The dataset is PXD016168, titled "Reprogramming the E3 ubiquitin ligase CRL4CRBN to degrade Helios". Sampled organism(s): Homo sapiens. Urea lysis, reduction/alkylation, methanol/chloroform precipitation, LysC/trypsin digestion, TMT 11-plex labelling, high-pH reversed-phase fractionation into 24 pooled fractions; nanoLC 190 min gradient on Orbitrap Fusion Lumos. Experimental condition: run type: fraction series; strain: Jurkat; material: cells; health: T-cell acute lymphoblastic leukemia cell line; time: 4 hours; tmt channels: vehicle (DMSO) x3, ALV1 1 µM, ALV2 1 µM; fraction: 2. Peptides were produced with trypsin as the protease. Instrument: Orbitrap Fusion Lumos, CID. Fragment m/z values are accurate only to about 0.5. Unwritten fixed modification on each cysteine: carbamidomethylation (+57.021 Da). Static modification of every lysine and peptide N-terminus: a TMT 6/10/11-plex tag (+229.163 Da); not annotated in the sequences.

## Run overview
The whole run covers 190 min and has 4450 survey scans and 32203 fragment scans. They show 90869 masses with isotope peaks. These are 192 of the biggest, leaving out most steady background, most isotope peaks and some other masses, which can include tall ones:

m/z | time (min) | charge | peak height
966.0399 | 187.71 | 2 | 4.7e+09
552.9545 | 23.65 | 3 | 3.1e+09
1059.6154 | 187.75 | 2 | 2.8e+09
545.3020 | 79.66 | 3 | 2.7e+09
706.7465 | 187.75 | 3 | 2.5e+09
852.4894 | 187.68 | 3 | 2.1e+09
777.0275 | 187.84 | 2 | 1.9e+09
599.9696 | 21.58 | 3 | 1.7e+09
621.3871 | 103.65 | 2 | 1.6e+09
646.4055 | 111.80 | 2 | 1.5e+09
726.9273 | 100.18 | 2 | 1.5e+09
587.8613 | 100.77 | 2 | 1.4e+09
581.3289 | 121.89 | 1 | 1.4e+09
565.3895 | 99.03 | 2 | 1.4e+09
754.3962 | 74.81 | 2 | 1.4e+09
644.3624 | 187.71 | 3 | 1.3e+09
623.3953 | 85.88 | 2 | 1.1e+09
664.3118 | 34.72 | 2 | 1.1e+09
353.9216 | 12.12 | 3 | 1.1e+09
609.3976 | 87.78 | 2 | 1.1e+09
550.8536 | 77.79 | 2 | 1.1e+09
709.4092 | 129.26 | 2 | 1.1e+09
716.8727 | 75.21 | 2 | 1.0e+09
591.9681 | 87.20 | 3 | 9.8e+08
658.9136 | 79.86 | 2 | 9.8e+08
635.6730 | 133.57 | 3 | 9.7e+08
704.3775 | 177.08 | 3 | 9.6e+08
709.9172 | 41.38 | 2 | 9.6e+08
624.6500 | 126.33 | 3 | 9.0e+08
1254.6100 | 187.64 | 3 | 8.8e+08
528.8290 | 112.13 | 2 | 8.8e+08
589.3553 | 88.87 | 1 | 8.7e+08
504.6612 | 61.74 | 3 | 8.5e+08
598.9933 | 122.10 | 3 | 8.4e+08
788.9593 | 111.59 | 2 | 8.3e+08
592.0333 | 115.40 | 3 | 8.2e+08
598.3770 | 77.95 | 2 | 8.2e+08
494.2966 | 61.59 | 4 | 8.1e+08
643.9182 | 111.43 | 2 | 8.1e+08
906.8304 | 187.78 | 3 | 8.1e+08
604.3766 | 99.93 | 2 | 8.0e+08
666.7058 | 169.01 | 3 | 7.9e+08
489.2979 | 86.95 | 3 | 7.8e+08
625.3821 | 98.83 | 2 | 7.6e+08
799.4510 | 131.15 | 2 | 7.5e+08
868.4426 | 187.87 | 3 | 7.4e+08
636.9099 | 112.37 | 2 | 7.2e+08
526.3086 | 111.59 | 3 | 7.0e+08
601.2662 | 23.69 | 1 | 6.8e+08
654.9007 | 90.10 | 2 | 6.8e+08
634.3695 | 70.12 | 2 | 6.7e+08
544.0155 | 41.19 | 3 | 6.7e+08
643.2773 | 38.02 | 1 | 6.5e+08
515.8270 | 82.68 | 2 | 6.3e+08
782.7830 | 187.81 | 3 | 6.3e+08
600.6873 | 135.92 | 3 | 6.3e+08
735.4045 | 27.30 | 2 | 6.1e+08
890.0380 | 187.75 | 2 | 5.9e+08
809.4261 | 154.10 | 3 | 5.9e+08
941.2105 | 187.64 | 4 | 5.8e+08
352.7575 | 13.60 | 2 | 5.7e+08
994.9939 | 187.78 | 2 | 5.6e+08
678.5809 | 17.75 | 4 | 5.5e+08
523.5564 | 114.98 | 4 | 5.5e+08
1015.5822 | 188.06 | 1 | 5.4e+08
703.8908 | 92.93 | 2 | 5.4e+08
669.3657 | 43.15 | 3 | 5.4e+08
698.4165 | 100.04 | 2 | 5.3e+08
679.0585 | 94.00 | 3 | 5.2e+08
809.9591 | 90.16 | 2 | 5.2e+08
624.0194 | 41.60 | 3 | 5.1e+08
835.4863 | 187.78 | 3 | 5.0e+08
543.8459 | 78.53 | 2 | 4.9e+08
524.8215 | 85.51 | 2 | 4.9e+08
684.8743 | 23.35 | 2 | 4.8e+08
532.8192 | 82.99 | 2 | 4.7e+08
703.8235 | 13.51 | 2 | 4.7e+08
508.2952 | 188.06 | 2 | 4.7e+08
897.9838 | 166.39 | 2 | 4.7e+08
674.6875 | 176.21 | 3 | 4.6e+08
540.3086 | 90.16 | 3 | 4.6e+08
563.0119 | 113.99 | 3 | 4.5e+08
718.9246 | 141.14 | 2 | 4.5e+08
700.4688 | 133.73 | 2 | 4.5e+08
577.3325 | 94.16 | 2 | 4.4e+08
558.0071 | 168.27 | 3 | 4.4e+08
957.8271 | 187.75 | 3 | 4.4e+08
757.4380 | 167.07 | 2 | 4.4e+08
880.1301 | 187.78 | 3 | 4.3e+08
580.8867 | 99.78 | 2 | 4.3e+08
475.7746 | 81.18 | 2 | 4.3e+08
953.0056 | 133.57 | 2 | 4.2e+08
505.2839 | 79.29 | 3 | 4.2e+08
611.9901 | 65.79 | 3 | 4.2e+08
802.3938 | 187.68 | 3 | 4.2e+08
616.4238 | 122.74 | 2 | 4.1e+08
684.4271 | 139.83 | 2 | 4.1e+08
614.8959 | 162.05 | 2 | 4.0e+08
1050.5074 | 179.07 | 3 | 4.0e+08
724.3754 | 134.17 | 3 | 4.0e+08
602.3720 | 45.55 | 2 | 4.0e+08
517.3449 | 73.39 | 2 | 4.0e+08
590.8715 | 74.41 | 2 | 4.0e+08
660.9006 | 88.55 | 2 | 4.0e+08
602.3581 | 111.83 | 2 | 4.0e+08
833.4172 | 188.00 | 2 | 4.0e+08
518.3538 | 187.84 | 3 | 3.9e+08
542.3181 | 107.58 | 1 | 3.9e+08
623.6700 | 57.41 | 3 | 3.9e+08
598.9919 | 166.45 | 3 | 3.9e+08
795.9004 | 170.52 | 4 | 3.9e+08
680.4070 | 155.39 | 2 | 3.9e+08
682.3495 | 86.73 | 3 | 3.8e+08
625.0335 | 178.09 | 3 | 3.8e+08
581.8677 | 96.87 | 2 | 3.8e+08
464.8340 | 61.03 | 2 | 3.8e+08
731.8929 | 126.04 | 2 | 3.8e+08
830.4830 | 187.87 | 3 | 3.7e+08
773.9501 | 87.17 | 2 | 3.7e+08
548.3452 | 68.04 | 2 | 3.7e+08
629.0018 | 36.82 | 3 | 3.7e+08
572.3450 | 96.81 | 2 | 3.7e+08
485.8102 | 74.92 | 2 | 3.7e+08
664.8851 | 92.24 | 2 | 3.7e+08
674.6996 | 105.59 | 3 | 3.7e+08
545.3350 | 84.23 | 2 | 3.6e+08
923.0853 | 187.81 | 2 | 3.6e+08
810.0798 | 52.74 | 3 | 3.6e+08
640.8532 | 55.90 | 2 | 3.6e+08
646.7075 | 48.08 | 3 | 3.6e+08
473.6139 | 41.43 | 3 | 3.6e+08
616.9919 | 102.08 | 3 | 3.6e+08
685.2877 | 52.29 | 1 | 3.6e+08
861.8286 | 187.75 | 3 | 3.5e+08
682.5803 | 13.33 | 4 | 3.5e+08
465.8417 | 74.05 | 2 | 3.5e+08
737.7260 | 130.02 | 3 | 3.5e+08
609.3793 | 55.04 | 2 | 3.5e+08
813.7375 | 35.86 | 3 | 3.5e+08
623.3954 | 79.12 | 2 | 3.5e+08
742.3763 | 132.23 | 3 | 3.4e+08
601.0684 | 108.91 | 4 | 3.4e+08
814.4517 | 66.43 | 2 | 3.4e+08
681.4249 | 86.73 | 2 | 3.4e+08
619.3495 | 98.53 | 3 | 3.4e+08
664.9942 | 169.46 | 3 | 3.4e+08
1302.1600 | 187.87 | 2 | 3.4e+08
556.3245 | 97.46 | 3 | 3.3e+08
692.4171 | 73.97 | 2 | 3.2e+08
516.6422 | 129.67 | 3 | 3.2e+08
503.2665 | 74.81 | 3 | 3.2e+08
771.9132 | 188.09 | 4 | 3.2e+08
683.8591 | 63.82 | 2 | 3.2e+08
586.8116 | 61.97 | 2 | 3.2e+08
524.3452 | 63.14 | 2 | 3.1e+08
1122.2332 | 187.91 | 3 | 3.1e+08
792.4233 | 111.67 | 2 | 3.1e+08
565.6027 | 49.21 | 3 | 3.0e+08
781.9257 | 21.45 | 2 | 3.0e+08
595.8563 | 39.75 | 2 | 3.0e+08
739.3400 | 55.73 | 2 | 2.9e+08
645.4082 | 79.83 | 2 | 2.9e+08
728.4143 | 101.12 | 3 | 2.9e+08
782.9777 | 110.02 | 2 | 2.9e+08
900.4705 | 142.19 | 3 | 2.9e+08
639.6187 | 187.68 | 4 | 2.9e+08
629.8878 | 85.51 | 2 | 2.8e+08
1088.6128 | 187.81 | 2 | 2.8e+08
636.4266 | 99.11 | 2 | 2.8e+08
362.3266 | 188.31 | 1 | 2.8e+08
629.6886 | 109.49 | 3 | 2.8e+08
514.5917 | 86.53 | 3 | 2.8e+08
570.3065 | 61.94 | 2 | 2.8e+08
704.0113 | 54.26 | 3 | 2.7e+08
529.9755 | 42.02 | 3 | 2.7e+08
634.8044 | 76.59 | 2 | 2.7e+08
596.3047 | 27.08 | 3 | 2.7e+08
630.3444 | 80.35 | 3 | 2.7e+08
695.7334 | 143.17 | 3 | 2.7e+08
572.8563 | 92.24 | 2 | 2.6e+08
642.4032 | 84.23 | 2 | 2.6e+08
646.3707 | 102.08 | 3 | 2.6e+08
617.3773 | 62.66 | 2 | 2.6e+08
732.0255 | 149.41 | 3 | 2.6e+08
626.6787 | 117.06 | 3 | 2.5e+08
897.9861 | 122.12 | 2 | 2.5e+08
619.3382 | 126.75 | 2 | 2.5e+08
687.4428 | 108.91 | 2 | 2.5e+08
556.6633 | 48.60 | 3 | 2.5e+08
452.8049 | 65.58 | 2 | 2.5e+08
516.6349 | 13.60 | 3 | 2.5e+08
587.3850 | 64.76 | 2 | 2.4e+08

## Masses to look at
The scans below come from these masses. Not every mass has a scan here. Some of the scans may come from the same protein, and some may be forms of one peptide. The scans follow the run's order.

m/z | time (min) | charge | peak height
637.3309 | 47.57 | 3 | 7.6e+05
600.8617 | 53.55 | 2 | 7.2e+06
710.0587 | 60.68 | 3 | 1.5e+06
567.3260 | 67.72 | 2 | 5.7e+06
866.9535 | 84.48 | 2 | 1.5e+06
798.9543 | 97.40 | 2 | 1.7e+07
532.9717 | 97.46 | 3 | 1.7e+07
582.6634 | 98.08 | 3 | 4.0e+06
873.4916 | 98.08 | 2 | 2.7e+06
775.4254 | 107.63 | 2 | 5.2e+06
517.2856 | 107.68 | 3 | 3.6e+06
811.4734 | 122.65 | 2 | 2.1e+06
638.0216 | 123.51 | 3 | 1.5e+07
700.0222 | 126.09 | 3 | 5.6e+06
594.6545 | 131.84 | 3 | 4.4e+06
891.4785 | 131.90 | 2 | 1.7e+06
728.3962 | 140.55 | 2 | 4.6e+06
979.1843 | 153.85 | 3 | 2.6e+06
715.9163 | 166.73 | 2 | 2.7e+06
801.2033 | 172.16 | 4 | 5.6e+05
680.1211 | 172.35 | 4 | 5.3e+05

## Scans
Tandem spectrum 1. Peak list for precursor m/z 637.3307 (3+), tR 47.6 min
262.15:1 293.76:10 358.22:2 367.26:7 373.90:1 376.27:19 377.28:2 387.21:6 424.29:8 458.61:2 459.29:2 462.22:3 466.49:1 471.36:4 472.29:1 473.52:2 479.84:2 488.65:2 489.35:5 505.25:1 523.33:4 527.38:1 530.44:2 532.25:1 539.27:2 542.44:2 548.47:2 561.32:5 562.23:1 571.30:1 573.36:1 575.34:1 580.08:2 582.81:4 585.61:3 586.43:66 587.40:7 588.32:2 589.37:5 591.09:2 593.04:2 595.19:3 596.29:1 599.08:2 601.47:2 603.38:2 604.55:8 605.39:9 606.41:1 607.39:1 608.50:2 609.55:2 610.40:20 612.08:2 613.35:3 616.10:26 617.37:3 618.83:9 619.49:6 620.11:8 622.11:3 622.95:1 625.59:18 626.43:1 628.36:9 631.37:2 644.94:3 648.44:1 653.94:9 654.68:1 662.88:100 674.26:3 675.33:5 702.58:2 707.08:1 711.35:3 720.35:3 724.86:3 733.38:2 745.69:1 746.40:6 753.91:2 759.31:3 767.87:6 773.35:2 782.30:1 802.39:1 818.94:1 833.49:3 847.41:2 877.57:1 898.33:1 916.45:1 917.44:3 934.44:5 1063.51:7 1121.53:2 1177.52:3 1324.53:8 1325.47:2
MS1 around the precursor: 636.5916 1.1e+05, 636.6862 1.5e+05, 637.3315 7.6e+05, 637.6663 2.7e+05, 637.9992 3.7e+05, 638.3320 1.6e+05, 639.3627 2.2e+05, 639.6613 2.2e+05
Peak annotations: {"y(1) +K": 376.27, "y(2) +I": 489.35, "y(3) +P": 586.43, "y(4) +M[+15.9949]": 733.38, "y(4)(2+)": 367.26, "y(5) +N": 847.41, "y(5)(2+)": 424.29, "y(8)(2+) +STE": 582.81, "y(10)(2+) +N[+0.9840]C": 720.35, "b(5)": 746.40, "b(6) +S": 833.49, "b(7) +T": 934.44, "b(8) +E": 1063.51, "b(9) +N": 1177.52, "b(9)(2+)": 589.37, "b(10) +M[+15.9949]": 1324.53, "b(7)-17": 917.44, "y(3)(2+) or b(4)(2+)": 293.76, "b(10)-18(2+) or y(9)-18(2+)": 653.94, "y(9)(2+) or b(10)(2+)": 662.88, "y(1) M+1": 377.28, "y(3) M+1": 587.40, "b(10) M+1": 1325.47}
Sequence: AGLN[+0.9840]CSTENM[+15.9949]PIK
Posterior probability: 0.98

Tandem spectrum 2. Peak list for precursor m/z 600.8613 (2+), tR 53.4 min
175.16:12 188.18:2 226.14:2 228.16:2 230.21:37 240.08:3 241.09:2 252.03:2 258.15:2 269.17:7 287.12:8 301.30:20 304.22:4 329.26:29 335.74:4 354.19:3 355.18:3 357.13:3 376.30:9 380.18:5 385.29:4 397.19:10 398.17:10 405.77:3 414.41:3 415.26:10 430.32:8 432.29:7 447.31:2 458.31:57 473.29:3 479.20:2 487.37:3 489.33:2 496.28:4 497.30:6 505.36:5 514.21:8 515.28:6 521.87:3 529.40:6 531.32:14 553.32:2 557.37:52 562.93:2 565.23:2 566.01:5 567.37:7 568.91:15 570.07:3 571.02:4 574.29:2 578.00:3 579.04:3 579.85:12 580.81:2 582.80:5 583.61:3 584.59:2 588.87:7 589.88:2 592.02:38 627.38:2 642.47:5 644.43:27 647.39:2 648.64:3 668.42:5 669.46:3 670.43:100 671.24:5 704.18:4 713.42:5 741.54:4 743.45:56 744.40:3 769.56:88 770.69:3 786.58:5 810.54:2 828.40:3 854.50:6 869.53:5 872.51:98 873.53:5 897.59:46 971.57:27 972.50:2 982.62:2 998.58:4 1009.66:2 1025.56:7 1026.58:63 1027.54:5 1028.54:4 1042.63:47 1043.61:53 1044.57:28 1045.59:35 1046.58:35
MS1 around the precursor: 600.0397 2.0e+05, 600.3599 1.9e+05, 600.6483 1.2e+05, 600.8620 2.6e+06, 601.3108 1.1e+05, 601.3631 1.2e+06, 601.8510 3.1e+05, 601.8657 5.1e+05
Peak annotations: {"y(1) +R": 175.16, "y(2) +E": 304.22, "y(3) +Q": 432.29, "y(4) +V": 531.32, "y(5) +I": 644.43, "y(6) +V": 743.45, "y(7) +E": 872.51, "b(1) +V": 329.26, "b(2) +E": 458.31, "b(3) +V": 557.37, "b(4) +I": 670.43, "b(5) +V": 769.56, "b(6) +Q": 897.59, "b(7) +E": 1026.58, "y(2)-17": 287.12, "y(3)-17": 415.26, "y(5)-17": 627.38, "y(7)-18": 854.50, "a(1)": 301.30, "a(2)": 430.32, "a(3)": 529.40, "a(4)": 642.47, "a(5)": 741.54, "precursor-18(2+)": 592.02, "b(4) M+1": 671.24, "y(6) M+1": 744.40, "b(5) M+1": 770.69, "y(7) M+1": 873.53, "b(7) M+1": 1027.54}
Sequence: VEVIVQER
Posterior probability: 0.99

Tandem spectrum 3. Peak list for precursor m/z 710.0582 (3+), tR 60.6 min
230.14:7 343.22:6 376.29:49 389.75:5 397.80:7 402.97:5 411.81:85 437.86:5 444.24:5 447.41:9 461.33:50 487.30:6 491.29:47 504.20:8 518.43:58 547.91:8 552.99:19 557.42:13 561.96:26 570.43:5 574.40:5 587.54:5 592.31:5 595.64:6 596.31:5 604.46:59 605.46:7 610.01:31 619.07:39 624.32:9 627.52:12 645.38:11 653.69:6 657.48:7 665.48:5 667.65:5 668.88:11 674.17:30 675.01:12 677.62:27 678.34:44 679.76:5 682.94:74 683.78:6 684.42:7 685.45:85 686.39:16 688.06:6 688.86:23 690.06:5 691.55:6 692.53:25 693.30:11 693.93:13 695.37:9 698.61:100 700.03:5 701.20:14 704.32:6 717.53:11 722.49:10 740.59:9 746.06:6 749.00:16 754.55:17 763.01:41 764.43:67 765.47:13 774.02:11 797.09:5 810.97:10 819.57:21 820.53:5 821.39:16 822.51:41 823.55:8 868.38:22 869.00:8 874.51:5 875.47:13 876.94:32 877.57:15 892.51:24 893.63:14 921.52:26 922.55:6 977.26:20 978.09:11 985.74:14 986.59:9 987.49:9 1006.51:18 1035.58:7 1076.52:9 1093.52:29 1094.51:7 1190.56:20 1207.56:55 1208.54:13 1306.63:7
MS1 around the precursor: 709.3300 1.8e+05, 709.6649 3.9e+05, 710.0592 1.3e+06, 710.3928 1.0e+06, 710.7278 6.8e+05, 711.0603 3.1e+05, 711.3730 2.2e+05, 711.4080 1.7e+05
Peak annotations: {"y(1) +K": 376.29, "y(2) +D": 491.29, "y(4) +CL": 764.43, "y(5) +Q": 892.51, "y(6) +N": 1006.51, "y(7) +S": 1093.52, "y(8) +N": 1207.56, "y(9) +V": 1306.63, "y(10)(2+) +H": 722.49, "b(1) +L": 343.22, "b(2) +T": 444.24, "b(3) +L": 557.42, "b(4) +Q": 685.45, "b(5) +H": 822.51, "b(5)(2+)": 411.81, "b(6) +V": 921.52, "b(6)(2+)": 461.33, "b(7) +N": 1035.58, "b(7)(2+)": 518.43, "b(8)(2+) +S": 561.96, "b(9)(2+) +N": 619.07, "b(10)(2+) +Q": 682.94, "b(11)(2+) +C": 763.01, "b(12)(2+) +L": 819.57, "b(13)(2+) +D": 876.94, "y(5)-18": 874.51, "y(5)-17": 875.47, "y(7)-17": 1076.52, "y(8)-17": 1190.56, "b(8)-18(2+)": 552.99, "b(9)-18(2+)": 610.01, "a(4)": 657.48, "y(3) or y(8)(2+)": 604.46, "b(4) M+1": 686.39, "y(4) M+1": 765.47, "b(5) M+1": 823.55, "b(6) M+1": 922.55, "y(7) M+1": 1094.51, "y(8) M+1": 1208.54}
Sequence: LTLQHVNSNQCLDK
Posterior probability: 0.99

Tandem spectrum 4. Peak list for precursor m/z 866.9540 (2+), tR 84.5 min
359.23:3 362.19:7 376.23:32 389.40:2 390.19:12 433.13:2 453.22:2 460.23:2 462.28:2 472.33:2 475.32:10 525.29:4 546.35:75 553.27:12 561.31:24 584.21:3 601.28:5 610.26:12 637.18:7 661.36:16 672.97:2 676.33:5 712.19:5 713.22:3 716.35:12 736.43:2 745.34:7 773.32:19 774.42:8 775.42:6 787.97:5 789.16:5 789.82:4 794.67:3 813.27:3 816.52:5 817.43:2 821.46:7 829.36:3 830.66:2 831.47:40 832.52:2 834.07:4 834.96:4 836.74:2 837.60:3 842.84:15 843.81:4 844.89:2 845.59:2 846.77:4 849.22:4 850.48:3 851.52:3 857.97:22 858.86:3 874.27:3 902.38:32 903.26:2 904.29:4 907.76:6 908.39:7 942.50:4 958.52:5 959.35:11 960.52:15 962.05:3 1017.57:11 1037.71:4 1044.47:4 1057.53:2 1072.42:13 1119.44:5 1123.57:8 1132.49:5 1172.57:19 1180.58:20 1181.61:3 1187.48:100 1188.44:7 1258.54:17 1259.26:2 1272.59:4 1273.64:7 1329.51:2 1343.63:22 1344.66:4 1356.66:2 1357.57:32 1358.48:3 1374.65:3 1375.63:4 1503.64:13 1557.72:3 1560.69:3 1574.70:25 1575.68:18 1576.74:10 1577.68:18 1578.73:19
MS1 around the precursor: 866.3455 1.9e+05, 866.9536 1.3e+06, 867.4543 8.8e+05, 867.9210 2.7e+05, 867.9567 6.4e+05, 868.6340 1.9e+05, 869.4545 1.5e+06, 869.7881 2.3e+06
Peak annotations: {"y(1) +K": 376.23, "y(2) +V": 475.32, "y(3) +A": 546.35, "y(4) +D": 661.36, "y(6) +GI": 831.47, "y(7) +E": 960.52, "y(8) +Y": 1123.57, "y(9) +G": 1180.58, "y(10) +Y": 1343.63, "b(1) +C": 390.19, "b(2) +Y": 553.27, "b(3) +G": 610.26, "b(4) +Y": 773.32, "b(5) +E": 902.38, "b(6) +G": 959.35, "b(7) +I": 1072.42, "b(8) +D": 1187.48, "b(9) +A": 1258.54, "b(10) +V": 1357.57, "y(1)-17": 359.23, "y(7)-18": 942.50, "a(1)": 362.19, "a(2)": 525.29, "a(4)": 745.34, "a(7)": 1044.47, "precursor-18(2+)": 857.97, "y(6) M+1": 832.52, "b(5) M+1": 903.26, "y(9) M+1": 1181.61, "b(8) M+1": 1188.44, "y(10) M+1": 1344.66, "b(10) M+1": 1358.48}
Sequence: CYGYEGIDAVK
Posterior probability: 0.99

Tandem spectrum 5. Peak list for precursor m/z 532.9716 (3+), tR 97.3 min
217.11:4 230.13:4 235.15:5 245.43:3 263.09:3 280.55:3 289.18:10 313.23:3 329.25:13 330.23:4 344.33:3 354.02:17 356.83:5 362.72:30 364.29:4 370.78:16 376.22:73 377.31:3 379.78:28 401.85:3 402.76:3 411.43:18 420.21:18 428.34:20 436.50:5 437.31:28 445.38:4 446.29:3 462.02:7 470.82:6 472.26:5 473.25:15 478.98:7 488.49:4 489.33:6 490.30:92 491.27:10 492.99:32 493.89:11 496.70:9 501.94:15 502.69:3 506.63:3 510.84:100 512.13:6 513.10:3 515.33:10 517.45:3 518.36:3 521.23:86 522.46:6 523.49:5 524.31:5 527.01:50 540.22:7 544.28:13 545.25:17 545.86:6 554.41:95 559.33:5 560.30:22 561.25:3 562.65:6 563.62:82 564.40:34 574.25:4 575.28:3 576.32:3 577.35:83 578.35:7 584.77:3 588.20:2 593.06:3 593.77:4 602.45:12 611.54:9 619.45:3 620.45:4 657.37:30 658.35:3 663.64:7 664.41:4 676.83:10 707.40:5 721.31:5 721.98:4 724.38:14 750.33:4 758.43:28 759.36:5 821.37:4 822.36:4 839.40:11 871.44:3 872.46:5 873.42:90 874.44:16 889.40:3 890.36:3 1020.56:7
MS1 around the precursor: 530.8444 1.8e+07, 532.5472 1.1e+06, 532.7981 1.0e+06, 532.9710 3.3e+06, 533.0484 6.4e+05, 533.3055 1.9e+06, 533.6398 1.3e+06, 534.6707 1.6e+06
Peak annotations: {"y(1) +K": 376.22, "y(2) +N": 490.30, "y(3) +S": 577.35, "y(3)(2+)": 289.18, "y(4) +F": 724.38, "y(4)(2+)": 362.72, "y(5) +D": 839.40, "y(5)(2+)": 420.21, "b(3) +TVN": 544.28, "b(4) +L": 657.37, "b(4)(2+)": 329.25, "b(5) +T": 758.43, "b(5)(2+)": 379.78, "b(6) +D": 873.42, "b(6)(2+)": 437.31, "b(7) +F": 1020.56, "b(7)(2+)": 510.84, "b(8)(2+) +S": 554.41, "b(9)(2+) +N": 611.54, "y(2)-18": 472.26, "y(2)-17": 473.25, "y(3)-18": 559.33, "y(3)-17": 560.30, "y(4)-17": 707.40, "y(5)-18(2+)": 411.43, "b(5)-18(2+)": 370.78, "b(6)-18(2+)": 428.34, "b(7)-18(2+)": 501.94, "b(8)-18(2+)": 545.25, "b(9)-18(2+)": 602.45, "y(1) M+1": 377.31, "y(2) M+1": 491.27, "y(3)-17 M+1": 561.25, "y(3) M+1": 578.35, "b(4) M+1": 658.35, "b(5) M+1": 759.36, "b(6) M+1": 874.44}
Sequence: TVNLTDFSNK
Posterior probability: 0.99

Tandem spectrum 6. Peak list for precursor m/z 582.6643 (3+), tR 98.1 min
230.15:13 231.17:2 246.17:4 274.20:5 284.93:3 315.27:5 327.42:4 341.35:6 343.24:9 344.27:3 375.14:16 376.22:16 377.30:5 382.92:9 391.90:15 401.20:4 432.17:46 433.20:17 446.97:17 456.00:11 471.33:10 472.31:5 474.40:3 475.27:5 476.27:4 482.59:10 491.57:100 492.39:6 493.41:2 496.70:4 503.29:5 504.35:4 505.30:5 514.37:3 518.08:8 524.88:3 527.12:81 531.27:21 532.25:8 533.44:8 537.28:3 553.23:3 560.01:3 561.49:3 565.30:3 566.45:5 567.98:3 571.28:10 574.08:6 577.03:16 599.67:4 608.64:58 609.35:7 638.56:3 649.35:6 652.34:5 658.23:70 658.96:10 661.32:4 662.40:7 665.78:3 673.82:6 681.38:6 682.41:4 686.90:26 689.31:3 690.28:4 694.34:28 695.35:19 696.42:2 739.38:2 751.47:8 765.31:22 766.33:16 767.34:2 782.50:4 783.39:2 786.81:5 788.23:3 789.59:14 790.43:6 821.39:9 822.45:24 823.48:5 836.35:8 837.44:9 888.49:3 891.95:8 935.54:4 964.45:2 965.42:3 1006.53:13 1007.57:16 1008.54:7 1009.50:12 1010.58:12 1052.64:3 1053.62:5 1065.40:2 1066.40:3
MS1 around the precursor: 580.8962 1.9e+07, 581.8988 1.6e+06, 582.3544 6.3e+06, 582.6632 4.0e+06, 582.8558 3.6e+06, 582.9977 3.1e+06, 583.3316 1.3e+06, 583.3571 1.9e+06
Peak annotations: {"y(2) +AR": 246.17, "y(3) +E": 375.14, "y(4) +G": 432.17, "y(5) +V": 531.27, "y(6) +Y": 694.34, "y(7) +A": 765.31, "y(8) +A": 836.35, "y(9) +Q": 964.45, "y(10) +T": 1065.40, "y(10)(2+)": 533.44, "b(1) +L": 343.24, "b(2) +Q": 471.33, "b(4) +PL": 681.38, "b(5) +T": 782.50, "b(5)(2+)": 391.90, "b(7)(2+) +QA": 491.57, "b(8) +A": 1052.64, "b(8)(2+)": 527.12, "b(9)(2+) +Y": 608.64, "b(10)(2+) +V": 658.23, "y(9)(2+) or b(7)-18(2+)": 482.59, "y(4) M+1": 433.20, "y(5) M+1": 532.25, "b(5) M+1": 783.39}
Sequence: LQPLTQAAYVGEAR
Posterior probability: 0.99

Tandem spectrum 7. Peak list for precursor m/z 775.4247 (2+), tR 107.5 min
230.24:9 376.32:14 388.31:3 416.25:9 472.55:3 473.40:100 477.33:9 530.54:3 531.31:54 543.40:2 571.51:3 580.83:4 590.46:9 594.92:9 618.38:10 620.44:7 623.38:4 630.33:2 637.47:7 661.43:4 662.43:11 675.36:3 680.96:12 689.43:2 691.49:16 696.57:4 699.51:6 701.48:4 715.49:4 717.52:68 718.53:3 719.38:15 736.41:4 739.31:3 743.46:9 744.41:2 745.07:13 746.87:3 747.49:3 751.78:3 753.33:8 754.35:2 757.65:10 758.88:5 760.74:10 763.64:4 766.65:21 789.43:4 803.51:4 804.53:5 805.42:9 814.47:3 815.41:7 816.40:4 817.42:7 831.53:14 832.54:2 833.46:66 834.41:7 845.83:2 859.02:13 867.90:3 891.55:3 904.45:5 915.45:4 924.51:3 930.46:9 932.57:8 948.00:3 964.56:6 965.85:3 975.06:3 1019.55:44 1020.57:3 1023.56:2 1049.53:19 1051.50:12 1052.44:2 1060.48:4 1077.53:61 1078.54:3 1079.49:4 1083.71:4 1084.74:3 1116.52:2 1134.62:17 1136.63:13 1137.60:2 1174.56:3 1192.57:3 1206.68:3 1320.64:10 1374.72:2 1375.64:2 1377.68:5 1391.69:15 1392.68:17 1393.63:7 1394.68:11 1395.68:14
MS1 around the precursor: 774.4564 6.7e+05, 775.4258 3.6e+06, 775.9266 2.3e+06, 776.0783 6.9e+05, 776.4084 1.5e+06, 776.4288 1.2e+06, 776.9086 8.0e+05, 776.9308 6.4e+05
Peak annotations: {"y(1) +K": 376.32, "y(2) +P": 473.40, "y(3) +F": 620.44, "y(4) +P": 717.52, "y(5) +N": 831.53, "y(6) +T": 932.57, "y(7) +S": 1019.55, "y(8) +D": 1134.62, "b(1) +W": 416.25, "b(2) +D": 531.31, "b(3) +S": 618.38, "b(4) +T": 719.38, "b(5) +N": 833.46, "b(6) +P": 930.46, "b(7) +F": 1077.53, "b(8) +P": 1174.56, "y(4)-18": 699.51, "y(5)-17": 814.47, "b(4)-18": 701.48, "b(5)-18": 815.41, "b(7)-17": 1060.48, "a(1)": 388.31, "a(3)": 590.46, "a(5)": 805.42, "a(7)": 1049.53, "precursor-18(2+)": 766.65, "y(4) M+1": 718.53, "y(5) M+1": 832.54, "b(5) M+1": 834.41, "y(7) M+1": 1020.57, "b(7) M+1": 1078.54}
Sequence: WDSTNPFPK
Posterior probability: 0.99

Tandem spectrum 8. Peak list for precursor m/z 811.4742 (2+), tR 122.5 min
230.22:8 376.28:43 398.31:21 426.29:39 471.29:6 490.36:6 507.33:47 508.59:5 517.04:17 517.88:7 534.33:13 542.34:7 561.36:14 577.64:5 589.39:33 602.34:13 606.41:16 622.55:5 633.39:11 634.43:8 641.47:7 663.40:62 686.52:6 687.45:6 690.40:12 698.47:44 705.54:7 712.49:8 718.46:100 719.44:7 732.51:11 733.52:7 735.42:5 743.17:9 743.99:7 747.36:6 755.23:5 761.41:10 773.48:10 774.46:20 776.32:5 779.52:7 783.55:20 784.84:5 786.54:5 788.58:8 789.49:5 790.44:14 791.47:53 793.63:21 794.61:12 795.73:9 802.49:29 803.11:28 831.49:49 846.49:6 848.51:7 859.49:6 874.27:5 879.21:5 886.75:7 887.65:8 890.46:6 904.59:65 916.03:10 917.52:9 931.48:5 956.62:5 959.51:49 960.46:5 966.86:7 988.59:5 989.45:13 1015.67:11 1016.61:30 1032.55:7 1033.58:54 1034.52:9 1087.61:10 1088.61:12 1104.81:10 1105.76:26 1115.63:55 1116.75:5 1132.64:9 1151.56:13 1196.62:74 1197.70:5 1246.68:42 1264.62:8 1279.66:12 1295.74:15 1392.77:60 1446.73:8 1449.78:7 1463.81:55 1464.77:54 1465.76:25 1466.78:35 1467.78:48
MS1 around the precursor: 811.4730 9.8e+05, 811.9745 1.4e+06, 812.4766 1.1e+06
Peak annotations: {"y(1) +K": 376.28, "y(2) +M": 507.33, "y(3) +V": 606.41, "y(4) +G": 663.40, "y(5) +Q": 791.47, "y(6) +I": 904.59, "y(7) +E": 1033.58, "y(8) +Y": 1196.62, "y(9) +V": 1295.74, "b(2) +PV": 426.29, "b(3) +Y": 589.39, "b(4) +E": 718.46, "b(5) +I": 831.49, "b(6) +Q": 959.51, "b(7) +G": 1016.61, "b(8) +V": 1115.63, "b(9) +M": 1246.68, "y(2)-17": 490.36, "y(5)-18": 773.48, "y(5)-17": 774.46, "y(7)-18": 1015.67, "a(2)": 398.31, "a(3)": 561.36, "a(4)": 690.40, "a(7)": 988.59, "a(8)": 1087.61, "precursor-18(2+)": 802.49, "b(4) M+1": 719.44, "b(6) M+1": 960.46, "y(7) M+1": 1034.52, "b(8) M+1": 1116.75, "y(8) M+1": 1197.70}
Sequence: PVYEIQGVMK
Posterior probability: 0.99

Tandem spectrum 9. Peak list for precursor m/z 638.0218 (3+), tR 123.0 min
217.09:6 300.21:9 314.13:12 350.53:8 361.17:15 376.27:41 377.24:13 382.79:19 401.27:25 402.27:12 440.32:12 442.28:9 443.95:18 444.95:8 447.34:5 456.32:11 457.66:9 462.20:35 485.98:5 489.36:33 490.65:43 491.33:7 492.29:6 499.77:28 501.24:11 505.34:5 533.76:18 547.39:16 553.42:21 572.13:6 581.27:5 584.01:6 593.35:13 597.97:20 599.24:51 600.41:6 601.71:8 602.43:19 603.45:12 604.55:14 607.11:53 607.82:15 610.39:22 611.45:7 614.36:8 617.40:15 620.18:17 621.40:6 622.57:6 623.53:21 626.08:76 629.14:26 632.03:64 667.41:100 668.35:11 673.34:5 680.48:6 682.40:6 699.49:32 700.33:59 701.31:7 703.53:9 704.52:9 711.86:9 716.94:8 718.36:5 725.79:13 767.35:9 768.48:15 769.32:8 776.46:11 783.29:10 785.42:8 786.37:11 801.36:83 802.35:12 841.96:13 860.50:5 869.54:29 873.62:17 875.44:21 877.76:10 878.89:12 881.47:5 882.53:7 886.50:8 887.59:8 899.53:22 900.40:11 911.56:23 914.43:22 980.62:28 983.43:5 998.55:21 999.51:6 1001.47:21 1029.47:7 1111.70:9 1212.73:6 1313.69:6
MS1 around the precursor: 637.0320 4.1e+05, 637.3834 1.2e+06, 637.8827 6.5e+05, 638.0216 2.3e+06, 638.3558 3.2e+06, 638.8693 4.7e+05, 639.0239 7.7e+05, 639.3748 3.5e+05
Peak annotations: {"y(3) +GER": 361.17, "y(4) +T": 462.20, "y(5) +H": 599.24, "y(6) +T": 700.33, "y(7) +T": 801.36, "y(7)(2+)": 401.27, "y(8) +L": 914.43, "y(8)(2+)": 457.66, "y(9) +S": 1001.47, "y(9)(2+)": 501.24, "y(11)(2+) +PF": 623.53, "y(13)(2+) +GG": 680.48, "b(2) +PL": 440.32, "b(3) +L": 553.42, "b(4) +G": 610.39, "b(5) +G": 667.41, "b(7) +PF": 911.56, "b(8) +S": 998.55, "b(8)(2+)": 499.77, "b(9) +L": 1111.70, "b(10) +T": 1212.73, "b(10)(2+)": 607.11, "b(11) +T": 1313.69, "b(13)(2+) +HT": 776.46, "b(15)(2+) +GE": 869.54, "y(5)-18": 581.27, "y(6)-18": 682.40, "y(9)-18": 983.43, "b(8)-18(2+)": 490.65, "b(9)-18(2+)": 547.39, "b(10)-18(2+)": 597.97, "b(12)-18(2+)": 716.94, "b(15)-18(2+)": 860.50, "precursor-18(3+)": 632.03, "y(5) M+1": 600.41, "b(4) M+1": 611.45, "b(5) M+1": 668.35, "y(6) M+1": 701.31, "y(7) M+1": 802.35, "b(8) M+1": 999.51}
Sequence: PLLGGPFSLTTHTGER
Posterior probability: 0.99

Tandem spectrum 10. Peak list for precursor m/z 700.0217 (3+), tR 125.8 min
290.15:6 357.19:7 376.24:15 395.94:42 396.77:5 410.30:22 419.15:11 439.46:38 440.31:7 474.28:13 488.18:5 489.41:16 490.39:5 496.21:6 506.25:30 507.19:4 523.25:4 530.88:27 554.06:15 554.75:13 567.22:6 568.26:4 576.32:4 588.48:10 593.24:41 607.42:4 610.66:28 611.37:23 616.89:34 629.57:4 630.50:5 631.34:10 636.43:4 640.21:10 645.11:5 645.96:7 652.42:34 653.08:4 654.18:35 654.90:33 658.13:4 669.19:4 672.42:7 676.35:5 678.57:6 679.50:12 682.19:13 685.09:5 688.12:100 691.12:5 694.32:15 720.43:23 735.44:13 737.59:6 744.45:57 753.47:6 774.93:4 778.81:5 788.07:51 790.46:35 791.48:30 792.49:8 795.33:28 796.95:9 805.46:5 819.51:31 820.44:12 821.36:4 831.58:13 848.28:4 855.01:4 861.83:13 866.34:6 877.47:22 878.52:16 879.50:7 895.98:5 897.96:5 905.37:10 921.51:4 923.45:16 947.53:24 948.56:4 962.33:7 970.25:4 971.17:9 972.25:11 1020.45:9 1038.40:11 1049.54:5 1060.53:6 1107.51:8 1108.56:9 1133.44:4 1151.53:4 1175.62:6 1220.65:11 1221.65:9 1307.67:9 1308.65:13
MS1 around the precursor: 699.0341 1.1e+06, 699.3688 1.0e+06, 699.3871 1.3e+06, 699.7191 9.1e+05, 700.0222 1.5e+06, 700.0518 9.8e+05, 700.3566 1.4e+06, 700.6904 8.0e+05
Peak annotations: {"y(2) +DR": 290.15, "y(3) +E": 419.15, "y(4) +S": 506.25, "y(5) +S": 593.24, "y(6) +T": 694.32, "y(7) +T": 795.33, "y(8) +A": 866.34, "y(9) +G": 923.45, "y(10) +D": 1038.40, "y(11) +L": 1151.53, "y(12)(2+) +Q": 640.21, "b(3) +TEF": 607.42, "b(4) +L": 720.43, "b(5) +V": 819.51, "b(5)(2+)": 410.30, "b(6) +Q": 947.53, "b(8) +LD": 1175.62, "b(8)(2+)": 588.48, "b(9)(2+) +G": 616.89, "b(10)(2+) +A": 652.42, "b(12)(2+) +TT": 753.47, "b(13)(2+) +S": 796.95, "y(4)-18": 488.18, "y(6)-18": 676.35, "y(10)-18": 1020.45, "y(12)-18(2+)": 631.34, "b(12)-18(2+)": 744.45, "b(13)-18(2+)": 788.07, "b(14)-18(2+)": 831.58, "b(15)-18(2+)": 895.98, "y(9)-18 or b(15)(2+)": 905.37, "y(4) M+1": 507.19, "b(5) M+1": 820.44, "b(6) M+1": 948.56}
Sequence: TEFLVQLDGATTSSEDR
Posterior probability: 0.99

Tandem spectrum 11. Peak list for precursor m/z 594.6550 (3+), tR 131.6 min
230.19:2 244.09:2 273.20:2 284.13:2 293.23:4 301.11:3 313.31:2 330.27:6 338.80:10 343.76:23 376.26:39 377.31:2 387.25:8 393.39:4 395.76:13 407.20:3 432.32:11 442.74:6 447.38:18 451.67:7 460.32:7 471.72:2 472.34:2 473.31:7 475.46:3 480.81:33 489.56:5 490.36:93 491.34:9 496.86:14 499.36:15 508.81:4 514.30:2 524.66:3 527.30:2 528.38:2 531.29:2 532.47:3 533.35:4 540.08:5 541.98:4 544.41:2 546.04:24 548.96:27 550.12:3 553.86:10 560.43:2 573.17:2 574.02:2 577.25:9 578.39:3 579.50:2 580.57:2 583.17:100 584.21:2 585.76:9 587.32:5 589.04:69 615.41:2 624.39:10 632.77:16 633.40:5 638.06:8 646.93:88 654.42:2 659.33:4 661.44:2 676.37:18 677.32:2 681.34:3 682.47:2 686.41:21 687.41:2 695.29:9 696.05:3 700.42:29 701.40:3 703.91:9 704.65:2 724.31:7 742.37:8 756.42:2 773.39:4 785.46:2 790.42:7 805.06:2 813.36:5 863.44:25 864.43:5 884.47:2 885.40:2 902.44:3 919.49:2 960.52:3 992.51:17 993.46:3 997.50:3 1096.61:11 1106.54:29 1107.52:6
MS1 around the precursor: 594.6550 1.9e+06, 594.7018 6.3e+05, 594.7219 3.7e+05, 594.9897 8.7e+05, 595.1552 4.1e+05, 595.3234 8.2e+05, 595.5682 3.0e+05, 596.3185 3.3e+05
Peak annotations: {"y(1) +K": 376.26, "y(2) +N": 490.36, "y(3) +W": 676.37, "y(3)(2+)": 338.80, "y(4) +N": 790.42, "y(4)(2+)": 395.76, "y(5) +E": 919.49, "y(5)(2+)": 460.32, "b(3) +DLE": 587.32, "b(4) +L": 700.42, "b(5) +Y": 863.44, "b(5)(2+)": 432.32, "b(6) +E": 992.51, "b(6)(2+)": 496.86, "b(7) +N": 1106.54, "b(7)(2+)": 553.86, "b(8)(2+) +W": 646.93, "b(9)(2+) +N": 703.91, "y(2)-18": 472.34, "y(2)-17": 473.31, "y(3)-17": 659.33, "y(4)-17": 773.39, "b(8)-18(2+)": 638.06, "y(1) M+1": 377.31, "y(2) M+1": 491.34, "y(3) M+1": 677.32, "b(4) M+1": 701.40, "b(5) M+1": 864.43, "b(6) M+1": 993.46, "b(7) M+1": 1107.52}
Sequence: DLELYENWNK
Posterior probability: 0.99

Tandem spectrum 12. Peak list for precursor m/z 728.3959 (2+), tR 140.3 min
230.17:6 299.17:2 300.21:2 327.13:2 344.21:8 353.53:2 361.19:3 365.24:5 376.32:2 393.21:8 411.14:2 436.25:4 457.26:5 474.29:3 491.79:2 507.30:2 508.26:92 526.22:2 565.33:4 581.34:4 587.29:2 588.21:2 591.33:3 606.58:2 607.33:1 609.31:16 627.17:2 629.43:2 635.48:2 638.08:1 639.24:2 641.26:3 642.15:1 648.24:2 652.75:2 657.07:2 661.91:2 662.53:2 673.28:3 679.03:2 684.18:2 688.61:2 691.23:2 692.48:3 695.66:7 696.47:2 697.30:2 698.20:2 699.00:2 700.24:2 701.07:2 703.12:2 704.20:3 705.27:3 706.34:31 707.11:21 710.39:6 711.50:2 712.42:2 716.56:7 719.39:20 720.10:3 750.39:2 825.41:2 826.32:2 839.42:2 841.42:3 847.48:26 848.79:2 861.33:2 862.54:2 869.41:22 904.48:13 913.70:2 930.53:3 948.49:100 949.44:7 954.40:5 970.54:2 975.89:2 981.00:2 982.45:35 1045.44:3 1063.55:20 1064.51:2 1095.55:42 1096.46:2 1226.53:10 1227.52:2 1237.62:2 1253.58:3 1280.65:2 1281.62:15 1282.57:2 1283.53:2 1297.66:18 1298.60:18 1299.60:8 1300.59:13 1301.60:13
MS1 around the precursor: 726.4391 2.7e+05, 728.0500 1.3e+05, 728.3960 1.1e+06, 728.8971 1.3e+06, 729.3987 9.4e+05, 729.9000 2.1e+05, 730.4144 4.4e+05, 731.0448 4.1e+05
Peak annotations: {"y(2) +WR": 361.19, "y(3) +I": 474.29, "y(4) +I": 587.29, "y(5) +Y": 750.39, "y(6) +P": 847.48, "y(7) +T": 948.49, "y(8) +D": 1063.55, "b(1) +Y": 393.21, "b(2) +D": 508.26, "b(3) +T": 609.31, "b(4) +P": 706.34, "b(5) +Y": 869.41, "b(6) +I": 982.45, "b(7) +I": 1095.55, "b(8) +W": 1281.62, "y(2)-17": 344.21, "y(3)-17": 457.26, "y(7)-18": 930.53, "y(8)-18": 1045.44, "b(3)-18": 591.33, "a(1)": 365.24, "a(3)": 581.34, "a(5)": 841.42, "precursor-18(2+)": 719.39, "y(7) M+1": 949.44, "y(8) M+1": 1064.51, "b(7) M+1": 1096.46, "b(8) M+1": 1282.57}
Sequence: YDTPYIIWR
Posterior probability: 0.99

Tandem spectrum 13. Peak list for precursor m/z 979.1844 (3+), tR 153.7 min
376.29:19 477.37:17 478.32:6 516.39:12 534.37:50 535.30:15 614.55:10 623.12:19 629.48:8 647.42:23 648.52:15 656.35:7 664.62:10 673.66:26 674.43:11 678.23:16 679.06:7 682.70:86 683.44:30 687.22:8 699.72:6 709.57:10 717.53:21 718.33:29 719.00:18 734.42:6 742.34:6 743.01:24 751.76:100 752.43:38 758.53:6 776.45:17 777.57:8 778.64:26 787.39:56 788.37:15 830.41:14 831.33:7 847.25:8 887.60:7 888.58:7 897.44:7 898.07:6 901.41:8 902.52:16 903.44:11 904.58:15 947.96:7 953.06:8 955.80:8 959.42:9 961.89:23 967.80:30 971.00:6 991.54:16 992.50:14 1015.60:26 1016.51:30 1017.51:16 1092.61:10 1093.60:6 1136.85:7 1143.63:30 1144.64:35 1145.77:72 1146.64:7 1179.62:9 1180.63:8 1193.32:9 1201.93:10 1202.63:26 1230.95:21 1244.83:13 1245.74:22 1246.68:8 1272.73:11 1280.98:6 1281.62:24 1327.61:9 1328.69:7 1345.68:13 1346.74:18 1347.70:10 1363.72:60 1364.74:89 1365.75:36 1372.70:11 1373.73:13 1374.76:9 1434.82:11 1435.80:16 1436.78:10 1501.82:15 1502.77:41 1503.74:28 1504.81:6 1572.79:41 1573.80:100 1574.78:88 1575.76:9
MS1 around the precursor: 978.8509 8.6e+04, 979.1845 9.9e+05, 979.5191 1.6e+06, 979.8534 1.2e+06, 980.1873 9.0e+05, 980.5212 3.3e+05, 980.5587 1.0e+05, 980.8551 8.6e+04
Peak annotations: {"y(1) +K": 376.29, "y(2) +T": 477.37, "y(3) +G": 534.37, "y(4) +L": 647.42, "y(5) +E": 776.45, "y(6) +Q": 904.58, "y(7) +S": 991.54, "y(8) +T": 1092.61, "y(9) +S": 1179.62, "y(11) +PS": 1363.72, "y(11)(2+)": 682.70, "y(12) +A": 1434.82, "y(12)(2+)": 718.33, "y(15)(2+) +TQE": 897.44, "b(4)": 656.35, "b(6) +MD": 902.52, "b(7) +I": 1015.60, "b(8) +Q": 1143.63, "b(10) +TQ": 1372.70, "b(11) +E": 1501.82, "b(11)(2+)": 751.76, "b(12) +A": 1572.79, "b(17)(2+)": 1016.51, "b(20)(2+) +QEL": 1201.93, "y(4)-18": 629.48, "y(5)-18": 758.53, "y(11)-18": 1345.68, "y(11)-17": 1346.74, "b(11)-18(2+)": 742.34, "b(5) or b(12)(2+)": 787.39, "y(2) M+1": 478.32, "y(3) M+1": 535.30, "y(5) M+1": 777.57, "b(6) M+1": 903.44, "y(8) M+1": 1093.60, "y(9) M+1": 1180.63, "y(11)-17 M+1": 1347.70}
Sequence: LLAEMDIQTQEAPSSTSQELGTK
Posterior probability: 0.99

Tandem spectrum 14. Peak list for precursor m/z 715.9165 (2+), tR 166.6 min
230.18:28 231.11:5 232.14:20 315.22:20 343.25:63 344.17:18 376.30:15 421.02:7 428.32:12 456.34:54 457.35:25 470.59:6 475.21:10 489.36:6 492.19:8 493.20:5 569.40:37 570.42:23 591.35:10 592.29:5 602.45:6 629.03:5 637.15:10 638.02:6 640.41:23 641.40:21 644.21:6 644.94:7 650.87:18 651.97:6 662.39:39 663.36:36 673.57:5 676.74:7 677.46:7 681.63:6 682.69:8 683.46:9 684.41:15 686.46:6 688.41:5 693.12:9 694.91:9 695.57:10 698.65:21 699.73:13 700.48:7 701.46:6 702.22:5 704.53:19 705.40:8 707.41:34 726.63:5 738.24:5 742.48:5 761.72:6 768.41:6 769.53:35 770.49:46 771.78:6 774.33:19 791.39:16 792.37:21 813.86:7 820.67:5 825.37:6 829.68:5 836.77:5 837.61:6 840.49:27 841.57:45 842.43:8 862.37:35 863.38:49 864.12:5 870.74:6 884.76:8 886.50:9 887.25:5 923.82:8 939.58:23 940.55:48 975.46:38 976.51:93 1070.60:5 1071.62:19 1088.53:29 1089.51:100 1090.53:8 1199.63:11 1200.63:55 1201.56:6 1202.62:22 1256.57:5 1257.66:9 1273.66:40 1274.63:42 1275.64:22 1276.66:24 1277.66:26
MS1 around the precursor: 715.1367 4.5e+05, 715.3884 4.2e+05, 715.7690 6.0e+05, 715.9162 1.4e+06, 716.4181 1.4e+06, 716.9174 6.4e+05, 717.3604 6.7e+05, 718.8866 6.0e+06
Peak annotations: {"y(2) +GR": 232.14, "y(4) +ME": 492.19, "y(5) +V": 591.35, "y(6) +A": 662.39, "y(7) +E": 791.39, "y(8) +A": 862.37, "y(9) +L": 975.46, "y(10) +I": 1088.53, "b(1) +L": 343.25, "b(2) +I": 456.34, "b(3) +L": 569.40, "b(4) +A": 640.41, "b(5) +E": 769.53, "b(6) +A": 840.49, "b(7) +V": 939.58, "b(9) +ME": 1199.63, "b(10) +G": 1256.57, "y(4)-17": 475.21, "y(6)-18": 644.21, "y(7)-17": 774.33, "a(1)": 315.22, "a(2)": 428.32, "y(5) M+1": 592.29}
Sequence: LILAEAVMEGR
Posterior probability: 0.99

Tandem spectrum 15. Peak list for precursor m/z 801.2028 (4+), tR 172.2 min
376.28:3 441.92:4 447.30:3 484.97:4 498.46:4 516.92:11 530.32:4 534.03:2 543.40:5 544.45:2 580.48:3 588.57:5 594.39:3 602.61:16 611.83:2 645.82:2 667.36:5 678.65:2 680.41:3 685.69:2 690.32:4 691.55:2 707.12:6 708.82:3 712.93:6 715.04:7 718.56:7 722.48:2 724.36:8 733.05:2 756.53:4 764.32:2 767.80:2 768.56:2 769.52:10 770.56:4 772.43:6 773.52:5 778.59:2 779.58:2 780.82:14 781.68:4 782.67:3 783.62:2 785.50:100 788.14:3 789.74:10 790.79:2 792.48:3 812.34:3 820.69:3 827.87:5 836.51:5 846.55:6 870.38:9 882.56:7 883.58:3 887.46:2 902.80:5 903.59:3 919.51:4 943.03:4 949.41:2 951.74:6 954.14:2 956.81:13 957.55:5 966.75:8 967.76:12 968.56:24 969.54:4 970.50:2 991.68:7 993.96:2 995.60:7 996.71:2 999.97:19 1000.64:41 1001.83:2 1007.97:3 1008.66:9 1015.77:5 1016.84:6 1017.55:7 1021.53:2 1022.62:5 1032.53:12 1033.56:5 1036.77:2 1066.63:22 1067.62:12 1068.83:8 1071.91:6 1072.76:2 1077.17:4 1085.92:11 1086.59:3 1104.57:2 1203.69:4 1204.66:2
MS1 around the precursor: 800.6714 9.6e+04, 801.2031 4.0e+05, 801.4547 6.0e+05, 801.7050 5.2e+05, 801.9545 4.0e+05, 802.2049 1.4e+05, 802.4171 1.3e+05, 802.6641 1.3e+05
Peak annotations: {"y(1) +K": 376.28, "y(2) +A": 447.30, "y(3) +M[+15.9949]": 594.39, "y(5) +NQ": 836.51, "y(7) +PV": 1032.53, "y(7)(2+)": 516.92, "y(15)(2+)": 999.97, "b(3) +ISI": 543.40, "b(5) +PE": 769.52, "b(6) +L": 882.56, "b(7) +L": 995.60, "b(8) +A": 1066.63, "b(9) +H": 1203.69, "b(9)(2+)": 602.61, "b(17)(2+)": 1085.92, "b(19)(3+) +PV": 789.74, "b(21)(3+) or y(13)(2+)": 870.38, "b(3) M+1": 544.45, "b(5) M+1": 770.56, "b(6) M+1": 883.58, "b(7) M+1": 996.71, "y(7) M+1": 1033.56, "b(8) M+1": 1067.62, "b(9) M+1": 1204.66}
Sequence: ISIPELLAHPYVQIQTHPVNQM[+15.9949]AK
Posterior probability: 0.99

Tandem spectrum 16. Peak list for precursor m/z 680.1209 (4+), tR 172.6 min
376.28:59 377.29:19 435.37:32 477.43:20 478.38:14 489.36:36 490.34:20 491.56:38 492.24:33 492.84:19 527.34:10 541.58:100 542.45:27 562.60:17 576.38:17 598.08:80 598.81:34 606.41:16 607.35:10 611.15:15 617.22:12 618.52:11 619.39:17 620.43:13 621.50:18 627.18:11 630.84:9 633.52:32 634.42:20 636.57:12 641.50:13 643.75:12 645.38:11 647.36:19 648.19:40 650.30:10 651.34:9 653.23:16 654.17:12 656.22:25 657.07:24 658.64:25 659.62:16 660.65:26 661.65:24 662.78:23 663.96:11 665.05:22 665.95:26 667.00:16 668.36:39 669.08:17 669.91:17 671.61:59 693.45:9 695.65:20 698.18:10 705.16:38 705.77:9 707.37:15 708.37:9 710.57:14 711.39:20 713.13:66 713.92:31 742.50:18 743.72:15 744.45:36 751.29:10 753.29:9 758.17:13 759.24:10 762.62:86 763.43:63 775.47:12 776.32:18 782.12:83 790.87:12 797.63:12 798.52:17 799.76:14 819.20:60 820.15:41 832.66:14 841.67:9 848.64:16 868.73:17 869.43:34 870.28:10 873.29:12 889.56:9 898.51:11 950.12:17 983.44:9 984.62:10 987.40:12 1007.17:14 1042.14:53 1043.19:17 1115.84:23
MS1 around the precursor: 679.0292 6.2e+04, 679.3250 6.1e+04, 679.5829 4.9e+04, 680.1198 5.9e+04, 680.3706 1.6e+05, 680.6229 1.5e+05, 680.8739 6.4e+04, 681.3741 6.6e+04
Peak annotations: {"y(1) +K": 376.28, "y(2) +L": 489.36, "y(3) +F": 636.57, "y(10)(2+)": 713.13, "y(12)(2+) +LV": 819.20, "y(13)(2+) +V": 868.73, "b(5)": 869.43, "b(5)(2+)": 435.37, "b(7)(2+) +IV": 541.58, "b(9)(2+) +LV": 647.36, "b(10)(2+) +D": 705.16, "b(13)(2+) +DAS": 841.67, "b(8)(2+) or y(8)(2+)": 598.08, "y(11)(2+) or b(11)(2+)": 762.62, "y(1) M+1": 377.29, "b(5) M+1": 870.28}
Sequence: HMIEEIVLVDDASERDFLK
Posterior probability: 0.99

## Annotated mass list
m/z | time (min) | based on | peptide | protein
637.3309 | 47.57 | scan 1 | AGLN[+0.9840]CSTENM[+15.9949]PIK | EIF2S1
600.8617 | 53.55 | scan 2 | VEVIVQER | CCDC174
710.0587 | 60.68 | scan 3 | LTLQHVNSNQCLDK | GALNT1
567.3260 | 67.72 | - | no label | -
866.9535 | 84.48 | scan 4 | CYGYEGIDAVK | EIF2S1
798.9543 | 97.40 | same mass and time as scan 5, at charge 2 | TVNLTDFSNK | THEMIS
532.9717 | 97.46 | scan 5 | TVNLTDFSNK | THEMIS
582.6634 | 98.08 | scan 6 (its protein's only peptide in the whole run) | LQPLTQAAYVGEAR | PDCD7 (rests on one peptide)
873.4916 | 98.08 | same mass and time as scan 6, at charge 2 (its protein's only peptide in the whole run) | LQPLTQAAYVGEAR | PDCD7 (rests on one peptide)
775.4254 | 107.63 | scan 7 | WDSTNPFPK | THEMIS
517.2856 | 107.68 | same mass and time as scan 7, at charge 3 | WDSTNPFPK | THEMIS
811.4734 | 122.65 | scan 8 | PVYEIQGVMK | THEMIS
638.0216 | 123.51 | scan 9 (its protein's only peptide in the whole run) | PLLGGPFSLTTHTGER | SCO1 (rests on one peptide)
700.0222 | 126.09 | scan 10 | TEFLVQLDGATTSSEDR | FIGNL1
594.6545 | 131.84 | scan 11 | DLELYENWNK | FIGNL1
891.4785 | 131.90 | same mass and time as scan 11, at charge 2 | DLELYENWNK | FIGNL1
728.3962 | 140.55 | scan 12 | YDTPYIIWR | GRAMD4
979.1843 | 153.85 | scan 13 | LLAEMDIQTQEAPSSTSQELGTK | CDK5RAP2
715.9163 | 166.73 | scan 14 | LILAEAVMEGR | CDK5RAP2
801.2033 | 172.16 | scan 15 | ISIPELLAHPYVQIQTHPVNQM[+15.9949]AK | TTK
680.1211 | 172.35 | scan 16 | HMIEEIVLVDDASERDFLK | GALNT1

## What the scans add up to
- Scans 1 and 4: 2 peptides of Eukaryotic translation initiation factor 2 subunit 1 (EIF2S1, P05198). These scans cover residues 199-209 and 214-226 of its 315 residues.
- Scans 3 and 16: 2 peptides of Polypeptide N-acetylgalactosaminyltransferase 1 (GALNT1, Q10472). These scans cover residues 146-164 and 513-526 of its 559 residues.
- Scans 5, 7 and 8: 3 peptides of Protein THEMIS (THEMIS, Q8N1K5). These scans cover residues 199-217 and 227-236 of its 641 residues.
- Scans 10 and 11: 2 peptides of Fidgetin-like protein 1 (FIGNL1, Q6PIW4). These scans cover residues 522-538 and 659-668 of its 674 residues.
- Scans 13 and 14: 2 peptides of CDK5 regulatory subunit-associated protein 2 (CDK5RAP2, Q96SN8). These scans cover residues 989-999 and 1747-1769 of its 1893 residues.